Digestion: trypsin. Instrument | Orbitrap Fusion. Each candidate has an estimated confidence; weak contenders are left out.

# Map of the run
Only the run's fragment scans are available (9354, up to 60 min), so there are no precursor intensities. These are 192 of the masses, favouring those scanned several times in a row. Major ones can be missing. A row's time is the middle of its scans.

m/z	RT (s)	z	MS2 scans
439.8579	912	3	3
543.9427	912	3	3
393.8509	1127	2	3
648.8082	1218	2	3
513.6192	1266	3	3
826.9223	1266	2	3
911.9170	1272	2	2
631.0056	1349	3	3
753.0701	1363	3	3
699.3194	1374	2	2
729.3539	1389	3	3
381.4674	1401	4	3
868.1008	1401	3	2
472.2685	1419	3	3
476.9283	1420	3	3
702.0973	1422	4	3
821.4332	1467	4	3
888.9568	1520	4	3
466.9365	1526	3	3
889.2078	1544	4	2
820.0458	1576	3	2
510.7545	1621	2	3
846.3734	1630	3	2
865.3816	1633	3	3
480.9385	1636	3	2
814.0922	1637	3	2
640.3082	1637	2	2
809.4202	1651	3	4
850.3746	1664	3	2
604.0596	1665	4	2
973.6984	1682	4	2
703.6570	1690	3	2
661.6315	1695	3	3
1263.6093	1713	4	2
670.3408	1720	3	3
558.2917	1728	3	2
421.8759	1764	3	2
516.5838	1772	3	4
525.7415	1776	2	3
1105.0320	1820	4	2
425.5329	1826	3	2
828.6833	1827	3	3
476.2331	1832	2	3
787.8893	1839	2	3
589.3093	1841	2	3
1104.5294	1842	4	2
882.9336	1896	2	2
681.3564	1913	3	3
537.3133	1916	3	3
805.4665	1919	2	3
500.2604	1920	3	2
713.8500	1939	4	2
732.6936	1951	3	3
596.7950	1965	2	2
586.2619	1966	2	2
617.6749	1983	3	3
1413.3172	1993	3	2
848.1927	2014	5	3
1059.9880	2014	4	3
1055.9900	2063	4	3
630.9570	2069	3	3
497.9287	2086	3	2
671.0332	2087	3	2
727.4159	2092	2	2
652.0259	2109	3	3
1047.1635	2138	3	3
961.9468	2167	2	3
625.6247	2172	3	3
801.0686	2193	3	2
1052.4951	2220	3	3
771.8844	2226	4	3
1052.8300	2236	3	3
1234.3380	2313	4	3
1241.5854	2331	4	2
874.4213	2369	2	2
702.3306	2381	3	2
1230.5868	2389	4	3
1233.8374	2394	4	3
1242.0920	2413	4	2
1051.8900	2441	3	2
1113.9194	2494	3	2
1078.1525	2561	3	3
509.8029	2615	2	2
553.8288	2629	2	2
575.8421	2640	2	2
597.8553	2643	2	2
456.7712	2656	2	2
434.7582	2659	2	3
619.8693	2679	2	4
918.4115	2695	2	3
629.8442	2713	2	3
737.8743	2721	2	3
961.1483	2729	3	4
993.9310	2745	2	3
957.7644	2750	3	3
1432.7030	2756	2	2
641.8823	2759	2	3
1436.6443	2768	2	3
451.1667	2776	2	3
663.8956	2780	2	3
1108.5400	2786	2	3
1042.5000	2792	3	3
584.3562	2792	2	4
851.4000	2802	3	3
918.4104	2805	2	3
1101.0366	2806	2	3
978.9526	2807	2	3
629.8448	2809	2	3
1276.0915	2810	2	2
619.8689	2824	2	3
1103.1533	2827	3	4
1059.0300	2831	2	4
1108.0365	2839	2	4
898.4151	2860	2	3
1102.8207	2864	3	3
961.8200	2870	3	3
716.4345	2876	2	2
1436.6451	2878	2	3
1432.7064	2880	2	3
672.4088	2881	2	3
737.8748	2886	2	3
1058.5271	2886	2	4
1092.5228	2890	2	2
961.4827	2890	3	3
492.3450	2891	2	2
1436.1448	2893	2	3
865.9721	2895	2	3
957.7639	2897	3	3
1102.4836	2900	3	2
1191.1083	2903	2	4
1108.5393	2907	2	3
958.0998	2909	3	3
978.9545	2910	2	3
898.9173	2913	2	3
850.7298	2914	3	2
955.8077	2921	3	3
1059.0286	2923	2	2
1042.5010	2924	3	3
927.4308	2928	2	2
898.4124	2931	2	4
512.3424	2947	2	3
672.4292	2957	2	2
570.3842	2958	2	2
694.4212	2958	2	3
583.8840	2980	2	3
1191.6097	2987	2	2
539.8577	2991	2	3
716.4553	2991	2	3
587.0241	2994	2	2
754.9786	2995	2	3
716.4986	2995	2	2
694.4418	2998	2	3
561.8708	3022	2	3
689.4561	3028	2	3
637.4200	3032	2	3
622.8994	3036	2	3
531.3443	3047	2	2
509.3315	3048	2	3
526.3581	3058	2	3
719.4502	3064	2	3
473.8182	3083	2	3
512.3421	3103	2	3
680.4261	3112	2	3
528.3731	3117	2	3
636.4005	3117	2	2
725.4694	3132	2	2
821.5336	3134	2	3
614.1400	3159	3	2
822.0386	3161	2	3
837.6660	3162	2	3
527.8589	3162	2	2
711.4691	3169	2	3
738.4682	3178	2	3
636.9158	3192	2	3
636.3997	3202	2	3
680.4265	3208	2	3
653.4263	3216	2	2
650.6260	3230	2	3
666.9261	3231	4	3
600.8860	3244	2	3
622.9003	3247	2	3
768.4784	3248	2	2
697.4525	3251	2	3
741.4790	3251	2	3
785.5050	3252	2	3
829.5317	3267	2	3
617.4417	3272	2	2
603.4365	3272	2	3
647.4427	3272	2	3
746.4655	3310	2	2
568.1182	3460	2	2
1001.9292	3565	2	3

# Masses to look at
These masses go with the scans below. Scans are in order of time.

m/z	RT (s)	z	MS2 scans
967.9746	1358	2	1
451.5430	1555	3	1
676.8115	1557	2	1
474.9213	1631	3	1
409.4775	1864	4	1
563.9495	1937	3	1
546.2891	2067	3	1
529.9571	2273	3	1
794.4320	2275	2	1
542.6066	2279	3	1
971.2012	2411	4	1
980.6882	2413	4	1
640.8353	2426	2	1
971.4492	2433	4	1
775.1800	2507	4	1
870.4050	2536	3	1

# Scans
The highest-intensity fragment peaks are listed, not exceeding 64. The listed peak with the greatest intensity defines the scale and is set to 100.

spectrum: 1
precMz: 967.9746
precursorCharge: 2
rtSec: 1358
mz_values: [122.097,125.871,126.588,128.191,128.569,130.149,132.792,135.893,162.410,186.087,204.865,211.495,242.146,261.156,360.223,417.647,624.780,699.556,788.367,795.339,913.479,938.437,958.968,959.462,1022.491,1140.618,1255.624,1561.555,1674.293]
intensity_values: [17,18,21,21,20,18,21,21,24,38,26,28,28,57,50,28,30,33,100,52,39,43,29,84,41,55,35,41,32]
Proposed peptides:
1) ANANTAHDARPEAQQVGGK	90%
Assigned peaks:
186.087 b2+
261.156 y3+
360.223 y4+
624.780 b12++
788.367 b15++
795.339 b8+
913.479 y9+
958.968 prec-H2O++
959.462 prec-NH3++
1022.491 b10+
1140.618 y11+
1255.624 y12+

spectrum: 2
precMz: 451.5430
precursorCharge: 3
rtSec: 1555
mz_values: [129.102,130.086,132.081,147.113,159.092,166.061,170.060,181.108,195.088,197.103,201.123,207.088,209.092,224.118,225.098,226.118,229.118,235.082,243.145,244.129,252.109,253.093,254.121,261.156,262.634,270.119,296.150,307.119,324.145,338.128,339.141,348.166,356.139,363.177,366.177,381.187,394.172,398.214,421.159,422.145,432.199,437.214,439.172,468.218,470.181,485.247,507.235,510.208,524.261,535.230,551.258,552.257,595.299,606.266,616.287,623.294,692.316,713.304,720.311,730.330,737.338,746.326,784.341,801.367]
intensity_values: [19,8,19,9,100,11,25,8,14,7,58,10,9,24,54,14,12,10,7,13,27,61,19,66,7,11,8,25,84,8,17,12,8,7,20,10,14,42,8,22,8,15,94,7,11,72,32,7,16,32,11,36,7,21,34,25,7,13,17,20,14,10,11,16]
Proposed peptides:
1) WHDIANMSHNK	99%
Assigned peaks:
129.102 y1-H2O+
130.086 y1-NH3+
147.113 y1+
159.092 imm. W
197.103 int SH-CO
201.123 int DI-CO
207.088 int SH-H2O
225.098 int SH
229.118 int DI
243.145 y2-H2O+
244.129 y2-NH3+
252.109 int HN
253.093 int HD
261.156 y2+
296.150 a2+
324.145 b2+
338.128 int MSH-H2O
339.141 int SHN
356.139 int MSH
366.177 int HDI
381.187 y3-NH3+
398.214 y3+
421.159 b3-H2O+
437.214 int HDIA
439.172 b3+
468.218 y4-NH3+
470.181 int NMSH
485.247 y4+
524.261 a4+
552.257 b4+
595.299 a5+
616.287 y5+
623.294 b5+
713.304 y6-NH3+
720.311 b6-NH3+
730.330 y6+
737.338 b6+
784.341 y7-NH3+
801.367 y7+

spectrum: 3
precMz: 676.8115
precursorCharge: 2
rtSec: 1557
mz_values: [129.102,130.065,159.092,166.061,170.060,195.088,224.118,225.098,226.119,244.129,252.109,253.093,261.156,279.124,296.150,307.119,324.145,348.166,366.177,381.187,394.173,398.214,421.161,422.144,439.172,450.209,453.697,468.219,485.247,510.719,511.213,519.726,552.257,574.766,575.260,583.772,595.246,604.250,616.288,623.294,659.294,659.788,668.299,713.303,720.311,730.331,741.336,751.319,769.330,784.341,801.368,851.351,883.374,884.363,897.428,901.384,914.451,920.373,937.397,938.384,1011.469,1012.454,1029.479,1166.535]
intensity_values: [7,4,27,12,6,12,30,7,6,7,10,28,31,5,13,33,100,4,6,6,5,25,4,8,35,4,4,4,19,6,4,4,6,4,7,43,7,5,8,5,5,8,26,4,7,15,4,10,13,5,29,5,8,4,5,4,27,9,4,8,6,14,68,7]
The same neutral mass as scan 2, at another charge and at about the same time. Shared peaks include that scan's b4+, b5+, y2+, y3+, y4+, y5+, y6+ and y7+.
Proposed peptides:
1) WHDIANMSHNK	99%
Assigned peaks:
129.102 y1-H2O+
159.092 imm. W
225.098 int SH
244.129 y2-NH3+
252.109 int HN
253.093 int HD
261.156 y2+
296.150 a2+
324.145 b2+
366.177 int HDI
381.187 y3-NH3+
398.214 y3+
421.161 b3-H2O+
439.172 b3+
468.219 y4-NH3+
485.247 y4+
552.257 b4+
574.766 y10-H2O++
575.260 y10-NH3++
583.772 y10++
595.246 b10-NH3++
616.288 y5+
623.294 b5+
668.299 prec-NH3++
713.303 y6-NH3+
720.311 b6-NH3+
730.331 y6+
784.341 y7-NH3+
801.368 y7+
851.351 b7-NH3+
897.428 y8-NH3+
914.451 y8+
937.397 b8-H2O+
938.384 b8-NH3+
1011.469 y9-H2O+
1012.454 y9-NH3+
1029.479 y9+
1166.535 y10+

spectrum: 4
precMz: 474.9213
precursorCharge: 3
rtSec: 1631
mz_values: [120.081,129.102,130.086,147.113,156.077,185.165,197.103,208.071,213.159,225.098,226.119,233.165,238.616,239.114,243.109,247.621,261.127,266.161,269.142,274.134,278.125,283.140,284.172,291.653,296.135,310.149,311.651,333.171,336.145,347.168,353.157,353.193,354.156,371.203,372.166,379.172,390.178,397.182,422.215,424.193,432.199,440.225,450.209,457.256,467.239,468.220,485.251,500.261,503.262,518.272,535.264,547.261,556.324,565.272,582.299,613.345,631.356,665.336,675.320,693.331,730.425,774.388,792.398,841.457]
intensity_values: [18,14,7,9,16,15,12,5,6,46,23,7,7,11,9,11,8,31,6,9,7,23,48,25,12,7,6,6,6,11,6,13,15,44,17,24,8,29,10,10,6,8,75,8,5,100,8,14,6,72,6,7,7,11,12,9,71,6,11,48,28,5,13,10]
Proposed peptides:
1) ASHTAPQVLFSHK	99%
Assigned peaks:
120.081 imm. F
129.102 y1-H2O+
130.086 y1-NH3+
147.113 y1+
185.165 int VL-CO
197.103 int SH-CO
213.159 int VL
225.098 int SH
226.119 int PQ
239.114 int HT
266.161 y2-H2O+
274.134 b6-H2O++
278.125 b3-H2O+
283.140 b6++
284.172 y2+
296.135 b3+
310.149 int HTA
347.168 b7++
353.193 y3-H2O+
354.156 int FSH-H2O
371.203 y3+
372.166 int FSH
379.172 b4-H2O+
397.182 b4+
440.225 a5+
450.209 b5-H2O+
468.220 b5+
485.251 int LFSH
500.261 y4-H2O+
518.272 y4+
547.261 b6-H2O+
565.272 b6+
613.345 y5-H2O+
631.356 y5+
665.336 a7+
675.320 b7-H2O+
693.331 b7+
730.425 y6+
774.388 b8-H2O+
792.398 b8+
841.457 y7-NH3+

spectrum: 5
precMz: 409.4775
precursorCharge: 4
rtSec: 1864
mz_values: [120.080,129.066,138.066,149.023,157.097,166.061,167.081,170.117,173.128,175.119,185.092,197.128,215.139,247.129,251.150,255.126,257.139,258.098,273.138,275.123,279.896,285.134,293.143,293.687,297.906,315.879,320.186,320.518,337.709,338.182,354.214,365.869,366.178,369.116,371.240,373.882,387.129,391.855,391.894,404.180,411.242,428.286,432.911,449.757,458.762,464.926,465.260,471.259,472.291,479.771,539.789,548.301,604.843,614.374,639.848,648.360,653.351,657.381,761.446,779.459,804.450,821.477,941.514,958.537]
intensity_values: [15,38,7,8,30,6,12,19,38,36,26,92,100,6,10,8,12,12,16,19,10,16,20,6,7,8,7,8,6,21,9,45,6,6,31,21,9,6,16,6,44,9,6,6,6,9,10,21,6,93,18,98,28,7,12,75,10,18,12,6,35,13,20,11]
Proposed peptides:
1) EIPSIHHFFRPVR	99%
Assigned peaks:
120.080 imm. F
157.097 int PS-CO
167.081 int PS-H2O
175.119 y1+
185.092 int PS
197.128 int PV
215.139 a2+
247.129 int HH-CO
251.150 int IH
257.139 int HF-CO
275.123 int HH
285.134 int HF
320.186 y7+++
320.518 y7+++ 13C
337.709 y5++
338.182 int SIH
354.214 y3-NH3+
365.869 y8+++
371.240 y3+
411.242 y6++
464.926 y11+++
465.260 y11+++ 13C
471.259 y7-NH3++
479.771 y7++
539.789 y8-NH3++
548.301 y8++
604.843 y9++
639.848 y10-NH3++
648.360 y10++
657.381 y5-NH3+
804.450 y6-NH3+
821.477 y6+
941.514 y7-NH3+
958.537 y7+

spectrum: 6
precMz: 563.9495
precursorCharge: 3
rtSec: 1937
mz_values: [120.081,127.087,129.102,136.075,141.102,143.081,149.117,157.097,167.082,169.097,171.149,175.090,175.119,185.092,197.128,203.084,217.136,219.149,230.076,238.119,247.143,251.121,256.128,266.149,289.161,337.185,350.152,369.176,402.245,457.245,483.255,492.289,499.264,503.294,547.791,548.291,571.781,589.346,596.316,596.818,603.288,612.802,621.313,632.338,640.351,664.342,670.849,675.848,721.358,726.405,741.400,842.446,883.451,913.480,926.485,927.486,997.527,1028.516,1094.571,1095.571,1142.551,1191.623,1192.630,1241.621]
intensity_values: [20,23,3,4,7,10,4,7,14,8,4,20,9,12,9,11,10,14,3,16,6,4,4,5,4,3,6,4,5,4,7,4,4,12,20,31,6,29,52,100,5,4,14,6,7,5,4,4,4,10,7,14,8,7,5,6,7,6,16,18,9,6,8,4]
Proposed peptides:
1) AMFVVNDATTHTINR	99%
Assigned peaks:
120.081 imm. F
175.090 a2+
175.119 y1+
203.084 b2+
289.161 y2+
350.152 b3+
402.245 y3+
457.245 y8++
503.294 y4+
548.291 b5+
571.781 y10++
612.802 y11-NH3++
621.313 y11++
640.351 y5+
670.849 y12++
741.400 y6+
842.446 y7+
913.480 y8+
1028.516 y9+
1142.551 y10+
1241.621 y11+

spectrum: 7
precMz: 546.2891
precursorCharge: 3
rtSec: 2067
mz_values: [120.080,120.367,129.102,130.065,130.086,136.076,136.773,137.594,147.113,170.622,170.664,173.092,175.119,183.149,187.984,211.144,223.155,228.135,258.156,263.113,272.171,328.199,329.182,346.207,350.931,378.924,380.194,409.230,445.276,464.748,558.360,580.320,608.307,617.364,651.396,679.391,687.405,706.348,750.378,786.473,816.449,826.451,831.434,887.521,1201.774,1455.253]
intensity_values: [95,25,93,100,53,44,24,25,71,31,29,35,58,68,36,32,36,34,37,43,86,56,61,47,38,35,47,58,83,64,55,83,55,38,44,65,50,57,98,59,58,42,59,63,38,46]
Proposed peptides:
1) LEHIDAAAEELVQAK	99%
Assigned peaks:
129.102 y1-H2O+
130.086 y1-NH3+
147.113 y1+
328.199 y3-H2O+
329.182 y3-NH3+
346.207 y3+
380.194 b3+
445.276 y4+
558.360 y5+
608.307 b5+
687.405 y6+
750.378 b7+
816.449 y7+

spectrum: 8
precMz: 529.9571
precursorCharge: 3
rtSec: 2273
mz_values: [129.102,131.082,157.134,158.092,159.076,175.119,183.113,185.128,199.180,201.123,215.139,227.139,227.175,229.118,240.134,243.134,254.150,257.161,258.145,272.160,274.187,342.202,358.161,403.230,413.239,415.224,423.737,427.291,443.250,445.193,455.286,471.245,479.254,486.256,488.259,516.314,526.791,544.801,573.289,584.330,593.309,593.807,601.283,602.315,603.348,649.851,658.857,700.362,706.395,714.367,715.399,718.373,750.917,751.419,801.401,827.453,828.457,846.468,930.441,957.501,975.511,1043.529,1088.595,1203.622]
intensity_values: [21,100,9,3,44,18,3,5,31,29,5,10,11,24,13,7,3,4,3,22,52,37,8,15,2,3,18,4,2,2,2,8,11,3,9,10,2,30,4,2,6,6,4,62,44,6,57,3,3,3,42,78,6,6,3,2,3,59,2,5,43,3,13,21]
Proposed peptides:
1) SALLDLEKDSLEVR	99%
Assigned peaks:
131.082 a2+
157.134 int AL-CO
158.092 y1-NH3+
159.076 b2+
175.119 y1+
183.113 int SL-H2O
185.128 int AL
199.180 int LL-CO
201.123 int SL
215.139 int LE-CO
227.175 int LL
229.118 int LD
240.134 int EK-H2O
243.134 int LE
254.150 b3-H2O+
257.161 y2-NH3+
258.145 int EK
272.160 b3+
274.187 y2+
342.202 int LLD
358.161 int DLE
403.230 y3+
413.239 int ALLD
415.224 y7-NH3++
423.737 y7++
445.193 int DSLE
455.286 int LLDL
471.245 int LDLE
479.254 y8-H2O++
486.256 int DLEK
488.259 y8++
516.314 y4+
544.801 y9++
593.309 y10-H2O++
593.807 y10-H2O++ 13C
602.315 y10++
603.348 y5+
649.851 y11-H2O++
658.857 y11++
700.362 y6-H2O+
706.395 y12-H2O++
715.399 y12++
718.373 y6+
750.917 y13++
751.419 y13++ 13C
828.457 y7-H2O+
846.468 y7+
957.501 y8-H2O+
975.511 y8+
1088.595 y9+
1203.622 y10+

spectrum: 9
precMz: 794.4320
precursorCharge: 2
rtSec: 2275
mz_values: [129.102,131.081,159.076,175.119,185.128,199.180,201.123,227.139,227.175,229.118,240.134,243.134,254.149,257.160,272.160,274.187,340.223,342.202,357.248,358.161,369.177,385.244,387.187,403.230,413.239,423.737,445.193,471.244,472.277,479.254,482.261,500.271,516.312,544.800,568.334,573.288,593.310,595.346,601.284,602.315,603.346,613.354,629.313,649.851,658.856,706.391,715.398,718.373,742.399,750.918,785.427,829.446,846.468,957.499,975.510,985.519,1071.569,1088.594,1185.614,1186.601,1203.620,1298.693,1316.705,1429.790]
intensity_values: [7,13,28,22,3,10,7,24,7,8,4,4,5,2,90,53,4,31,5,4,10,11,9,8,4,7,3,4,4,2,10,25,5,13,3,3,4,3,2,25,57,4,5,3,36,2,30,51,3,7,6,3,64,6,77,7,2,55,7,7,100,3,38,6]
Same neutral mass as scan 8, at another charge and at about the same time. The peaks in common include that scan's y8+, y9+, y9++, y10+, y10++, y11++, y12++ and y13++.
Proposed peptides:
1) SALLDLEKDSLEVR	99%
Assigned peaks:
131.081 a2+
159.076 b2+
175.119 y1+
185.128 int AL
199.180 int LL-CO
201.123 int SL
227.175 int LL
229.118 int LD
243.134 int LE
254.149 b3-H2O+
257.160 y2-NH3+
272.160 b3+
274.187 y2+
342.202 int LLD
357.248 a4+
358.161 int DLE
385.244 b4+
403.230 y3+
413.239 int ALLD
423.737 y7++
445.193 int DSLE
471.244 int LDLE
472.277 a5+
479.254 y8-H2O++
482.261 b5-H2O+
500.271 b5+
516.312 y4+
544.800 y9++
593.310 y10-H2O++
595.346 b6-H2O+
602.315 y10++
603.346 y5+
613.354 b6+
649.851 y11-H2O++
658.856 y11++
706.391 y12-H2O++
715.398 y12++
718.373 y6+
742.399 b7+
750.918 y13++
785.427 prec-H2O++
829.446 y7-NH3+
846.468 y7+
957.499 y8-H2O+
975.510 y8+
985.519 b9+
1071.569 y9-NH3+
1088.594 y9+
1186.601 y10-NH3+
1203.620 y10+
1298.693 y11-H2O+
1316.705 y11+
1429.790 y12+

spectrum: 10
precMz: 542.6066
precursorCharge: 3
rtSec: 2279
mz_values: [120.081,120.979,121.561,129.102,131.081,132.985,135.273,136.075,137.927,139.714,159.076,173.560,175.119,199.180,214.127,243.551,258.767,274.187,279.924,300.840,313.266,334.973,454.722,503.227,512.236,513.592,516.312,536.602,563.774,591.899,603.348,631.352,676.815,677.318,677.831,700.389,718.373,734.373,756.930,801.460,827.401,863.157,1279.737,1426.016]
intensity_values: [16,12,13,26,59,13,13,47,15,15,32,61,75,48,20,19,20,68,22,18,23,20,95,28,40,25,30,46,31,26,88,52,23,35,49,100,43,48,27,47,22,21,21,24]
Compared with scan 8, this peptide measures about 37.95 Da heavier. The peaks in common include that scan's b2+, y1+, y2+, y4+, y5+ and y6+. Shifted by that mass, divided by the ion's charge: scan 8's y9++ to 563.774, y11++ to 677.831, y12++ to 734.373.
Proposed peptides:
1) SALLDLEKDSLEVR with a calcium ion in place of two protons (+37.947 Da) (unlocalised)	90%
Assigned peaks:
131.081 a2+
159.076 b2+
175.119 y1+
274.187 y2+
454.722 b8++
503.227 b9-H2O++
512.236 b9++
513.592 y13+++
516.312 y4+
536.602 prec-H2O+++
563.774 y9++
603.348 y5+
676.815 b12++
677.318 b12++ 13C
677.831 y11++
718.373 y6+
734.373 y12++

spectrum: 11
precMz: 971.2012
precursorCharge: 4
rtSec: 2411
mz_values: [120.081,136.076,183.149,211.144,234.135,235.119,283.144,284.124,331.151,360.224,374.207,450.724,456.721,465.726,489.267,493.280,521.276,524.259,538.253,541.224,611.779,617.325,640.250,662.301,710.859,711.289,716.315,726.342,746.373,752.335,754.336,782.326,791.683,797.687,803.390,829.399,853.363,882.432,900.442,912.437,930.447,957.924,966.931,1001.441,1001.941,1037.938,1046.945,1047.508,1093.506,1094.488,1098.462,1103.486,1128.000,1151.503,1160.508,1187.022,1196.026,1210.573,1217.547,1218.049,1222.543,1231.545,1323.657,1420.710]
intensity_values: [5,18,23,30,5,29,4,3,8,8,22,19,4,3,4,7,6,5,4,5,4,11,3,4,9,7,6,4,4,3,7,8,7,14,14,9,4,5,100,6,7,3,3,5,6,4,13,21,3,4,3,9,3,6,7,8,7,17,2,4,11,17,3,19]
Proposed peptides:
1) HPNYGFITYETSQAAHDC[+57.0215]LNAAPLYFPGEGAEGGVK	99%
Assigned peaks:
120.081 imm. F
136.076 imm. Y
183.149 int PL-CO
211.144 int PL
235.119 b2+
284.124 int PGE
331.151 b3-H2O+
360.224 y4+
374.207 int PLY
450.724 y10++
456.721 b8-H2O++
465.726 b8++
489.267 y5+
521.276 int PLYF
524.259 y11++
538.253 b9-H2O++
541.224 int PGEGAE
611.779 b10++
617.325 y7+
662.301 b11++
710.859 y14++
716.315 b6+
746.373 y8+
797.687 b21+++
803.390 y9+
829.399 b7+
882.432 y10-H2O+
900.442 y10+
912.437 b8-H2O+
930.447 b8+
957.924 b17-H2O++
966.931 b17++
1037.938 b18-H2O++
1046.945 b18++
1047.508 y11+
1093.506 b9+
1094.488 b19-H2O++
1103.486 b19++
1151.503 b20-H2O++
1160.508 b20++
1187.022 b21-H2O++
1196.026 b21++
1210.573 y12+
1222.543 b10+
1231.545 b22++
1323.657 y13+
1420.710 y14+

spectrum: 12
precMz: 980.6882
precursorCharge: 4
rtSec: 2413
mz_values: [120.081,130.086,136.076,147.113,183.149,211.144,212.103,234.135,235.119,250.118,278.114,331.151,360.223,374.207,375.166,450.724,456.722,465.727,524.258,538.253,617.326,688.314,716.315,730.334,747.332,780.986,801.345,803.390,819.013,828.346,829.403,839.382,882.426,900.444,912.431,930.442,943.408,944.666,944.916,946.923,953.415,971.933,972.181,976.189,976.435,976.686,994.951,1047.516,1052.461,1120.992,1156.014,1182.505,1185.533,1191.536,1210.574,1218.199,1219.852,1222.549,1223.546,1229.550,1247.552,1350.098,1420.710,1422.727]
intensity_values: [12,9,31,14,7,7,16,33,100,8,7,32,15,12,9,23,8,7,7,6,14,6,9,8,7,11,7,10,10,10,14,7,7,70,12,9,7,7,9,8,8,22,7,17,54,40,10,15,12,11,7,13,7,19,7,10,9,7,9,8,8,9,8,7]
Proposed peptides:
1) HPNYGFITYETSQAAHDC[+57.0215]LNAAPLYFPGEGAEGGVK plus a calcium ion in place of two protons (+37.947 Da), site not determined	40%
2) none of these	60%
Assigned peaks:
120.081 imm. F
130.086 y1-NH3+
136.076 imm. Y
147.113 y1+
183.149 int PL-CO
211.144 int PL
212.103 int PN
235.119 b2+
250.118 int NY-CO
278.114 int NY
331.151 b3-H2O+
360.223 y4+
374.207 int PLY
375.166 int PNY
450.724 y10++
456.722 b8-H2O++
465.727 b8++
524.258 y11++
538.253 b9-H2O++
617.326 y7+
716.315 b6+
747.332 y21+++
803.390 y9+
829.403 b7+
882.426 y10-H2O+
900.444 y10+
912.431 b8-H2O+
930.442 b8+
976.189 prec-H2O++++
976.435 prec-NH3++++
976.686 prec-NH3++++ 13C
1047.516 y11+
1156.014 y22++
1191.536 y23++
1210.574 y12+
1222.549 b10+
1223.546 b10+ 13C
1420.710 y14+

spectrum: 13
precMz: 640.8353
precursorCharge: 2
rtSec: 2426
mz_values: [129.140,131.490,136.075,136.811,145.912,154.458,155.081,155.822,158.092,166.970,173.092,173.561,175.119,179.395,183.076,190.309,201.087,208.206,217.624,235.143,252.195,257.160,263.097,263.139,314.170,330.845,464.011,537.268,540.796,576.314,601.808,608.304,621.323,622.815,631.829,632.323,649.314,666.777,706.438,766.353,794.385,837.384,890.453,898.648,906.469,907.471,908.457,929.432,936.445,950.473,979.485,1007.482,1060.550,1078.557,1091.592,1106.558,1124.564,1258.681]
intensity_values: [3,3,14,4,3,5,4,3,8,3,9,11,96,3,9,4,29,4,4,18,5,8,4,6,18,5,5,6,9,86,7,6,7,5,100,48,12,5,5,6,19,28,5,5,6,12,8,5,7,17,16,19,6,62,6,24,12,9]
Proposed peptides:
1) RRNC[+57.0215]YSVAVR	65%
2) none of these	35%
Assigned peaks:
136.075 imm. Y
158.092 y1-NH3+
175.119 y1+
257.160 y2-NH3+
631.829 prec-H2O++
632.323 prec-NH3++
837.384 b6+
908.457 a7+
936.445 b7+
979.485 a8+
1007.482 b8+
1078.557 a9+
1106.558 b9+
1124.564 y9+

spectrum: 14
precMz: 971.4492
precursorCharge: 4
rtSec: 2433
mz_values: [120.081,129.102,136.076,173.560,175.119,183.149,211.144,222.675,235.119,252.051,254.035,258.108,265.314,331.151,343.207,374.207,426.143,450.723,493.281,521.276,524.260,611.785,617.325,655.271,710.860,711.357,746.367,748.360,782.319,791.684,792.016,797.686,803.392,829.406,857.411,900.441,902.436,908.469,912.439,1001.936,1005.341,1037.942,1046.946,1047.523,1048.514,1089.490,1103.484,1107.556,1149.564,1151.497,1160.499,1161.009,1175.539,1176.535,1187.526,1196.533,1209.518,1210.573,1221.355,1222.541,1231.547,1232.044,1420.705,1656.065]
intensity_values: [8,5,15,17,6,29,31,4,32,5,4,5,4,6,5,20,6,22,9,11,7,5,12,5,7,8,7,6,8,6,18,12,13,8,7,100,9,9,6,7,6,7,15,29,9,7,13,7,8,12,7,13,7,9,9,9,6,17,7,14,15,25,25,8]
Proposed peptides:
1) HPNYGFITYETSQAAHDC[+57.0215]LN[+0.9840]AAPLYFPGEGAEGGVK	45%
2) HPNYGFITYETSQAAHDC[+57.0215]LNAAPLYFPGEGAEGGVK with an M+1 precursor	40%
Assigned peaks, taking the likeliest candidate:
120.081 imm. F
129.102 y1-H2O+
136.076 imm. Y
183.149 int PL-CO
211.144 int PL
235.119 b2+
258.108 int N[+0.9840]AA
331.151 b3-H2O+
374.207 int PLY
450.723 y10++
521.276 int PLYF
524.260 y11++
611.785 b10++
617.325 y7+
710.860 y14++
711.357 y14++ 13C
746.367 y8+
803.392 y9+
829.406 b7+
900.441 y10+
912.439 b8-H2O+
1037.942 b18-H2O++
1046.946 b18++
1047.523 y11+
1089.490 b29+++
1103.484 b19++
1161.009 b20++
1187.526 b21-H2O++
1196.533 b21++
1210.573 y12+
1222.541 b10+
1232.044 b22++
1420.705 y14+

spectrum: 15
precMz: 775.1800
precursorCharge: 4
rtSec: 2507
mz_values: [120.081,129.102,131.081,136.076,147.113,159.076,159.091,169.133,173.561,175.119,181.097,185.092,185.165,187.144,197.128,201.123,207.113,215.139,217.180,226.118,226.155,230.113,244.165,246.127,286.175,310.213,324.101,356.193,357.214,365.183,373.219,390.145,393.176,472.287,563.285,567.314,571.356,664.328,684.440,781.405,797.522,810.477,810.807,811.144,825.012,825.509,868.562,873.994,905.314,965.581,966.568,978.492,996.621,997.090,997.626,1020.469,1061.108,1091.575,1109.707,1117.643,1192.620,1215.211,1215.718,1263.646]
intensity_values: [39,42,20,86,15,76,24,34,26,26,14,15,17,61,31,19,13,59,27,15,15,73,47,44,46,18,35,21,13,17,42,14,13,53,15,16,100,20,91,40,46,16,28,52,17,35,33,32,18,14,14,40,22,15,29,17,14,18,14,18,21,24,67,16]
Proposed peptides:
1) TGAYC[+57.0215]IPVLEQVDPKKDAIQALIVVPTR with an M+3 precursor	90%
2) TGAYC[+57.0215]IPVLEQ[+0.9840]VDPKKDAIQALIVVPTR with an M+2 precursor	10%
Assigned peaks, taking the likeliest candidate:
131.081 a2+
136.076 imm. Y
159.076 b2+
175.119 y1+
230.113 b3+
310.213 int IPV
356.193 y3-NH3+
365.183 a4+
373.219 y3+
393.176 b4+
472.287 y4+
567.314 int PVLEQ
571.356 y5+
684.440 y6+
797.522 y7+
810.477 y22+++
810.807 y22+++ 13C
811.144 y22+++ 13C2
825.012 y15++
825.509 y15++ 13C
868.562 y8+
996.621 y9+
997.626 y9+ 13C
1109.707 y10+
1215.211 y22++
1215.718 y22++ 13C

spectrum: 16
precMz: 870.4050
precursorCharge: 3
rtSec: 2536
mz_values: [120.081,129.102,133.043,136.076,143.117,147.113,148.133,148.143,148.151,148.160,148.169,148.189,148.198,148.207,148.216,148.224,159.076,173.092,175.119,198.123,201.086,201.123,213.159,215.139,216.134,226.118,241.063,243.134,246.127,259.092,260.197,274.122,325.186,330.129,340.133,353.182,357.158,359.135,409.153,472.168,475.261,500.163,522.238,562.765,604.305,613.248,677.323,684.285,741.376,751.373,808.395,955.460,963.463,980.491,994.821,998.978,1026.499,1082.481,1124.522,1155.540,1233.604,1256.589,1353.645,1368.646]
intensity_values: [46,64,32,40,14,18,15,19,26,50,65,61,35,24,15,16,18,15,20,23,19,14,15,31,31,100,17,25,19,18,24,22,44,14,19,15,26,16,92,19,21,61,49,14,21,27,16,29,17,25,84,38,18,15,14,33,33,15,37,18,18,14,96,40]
Proposed peptides:
1) C[+39.9949]PVC[+57.0215]LAEEVSKPTEAFGFEQATR	90%
Assigned peaks:
120.081 imm. F
133.043 imm. C(cam)
175.119 y1+
241.063 b2+
330.129 int AEE
340.133 b3+
357.158 int PVC[+57.0215]
472.168 a4+
475.261 y4+
500.163 b4+
604.305 y5+
613.248 b5+
684.285 b6+
741.376 y13++
751.373 y6+
808.395 y7+
955.460 y8+
963.463 y17++
998.978 y18++
1026.499 y9+
1155.540 y10+
1233.604 y22++

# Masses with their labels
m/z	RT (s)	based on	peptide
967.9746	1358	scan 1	ANANTAHDARPEAQQVGGK
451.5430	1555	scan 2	WHDIANMSHNK
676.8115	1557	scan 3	WHDIANMSHNK
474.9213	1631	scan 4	ASHTAPQVLFSHK
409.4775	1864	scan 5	EIPSIHHFFRPVR
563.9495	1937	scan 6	AMFVVNDATTHTINR
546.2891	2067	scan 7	LEHIDAAAEELVQAK
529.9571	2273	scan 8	SALLDLEKDSLEVR
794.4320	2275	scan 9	SALLDLEKDSLEVR
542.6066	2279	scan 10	SALLDLEKDSLEVR + a calcium ion in place of two protons (+37.947 Da) (site open)
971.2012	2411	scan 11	HPNYGFITYETSQAAHDC[+57.0215]LNAAPLYFPGEGAEGGVK
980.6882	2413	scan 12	HPNYGFITYETSQAAHDC[+57.0215]LNAAPLYFPGEGAEGGVK with a calcium ion in place of two protons (+37.947 Da); the site is not settled (only a guess)
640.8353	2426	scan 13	RRNC[+57.0215]YSVAVR (uncertain)
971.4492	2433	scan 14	HPNYGFITYETSQAAHDC[+57.0215]LN[+0.9840]AAPLYFPGEGAEGGVK (uncertain)
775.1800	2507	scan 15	TGAYC[+57.0215]IPVLEQVDPKKDAIQALIVVPTR with an M+3 precursor
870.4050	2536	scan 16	C[+39.9949]PVC[+57.0215]LAEEVSKPTEAFGFEQATR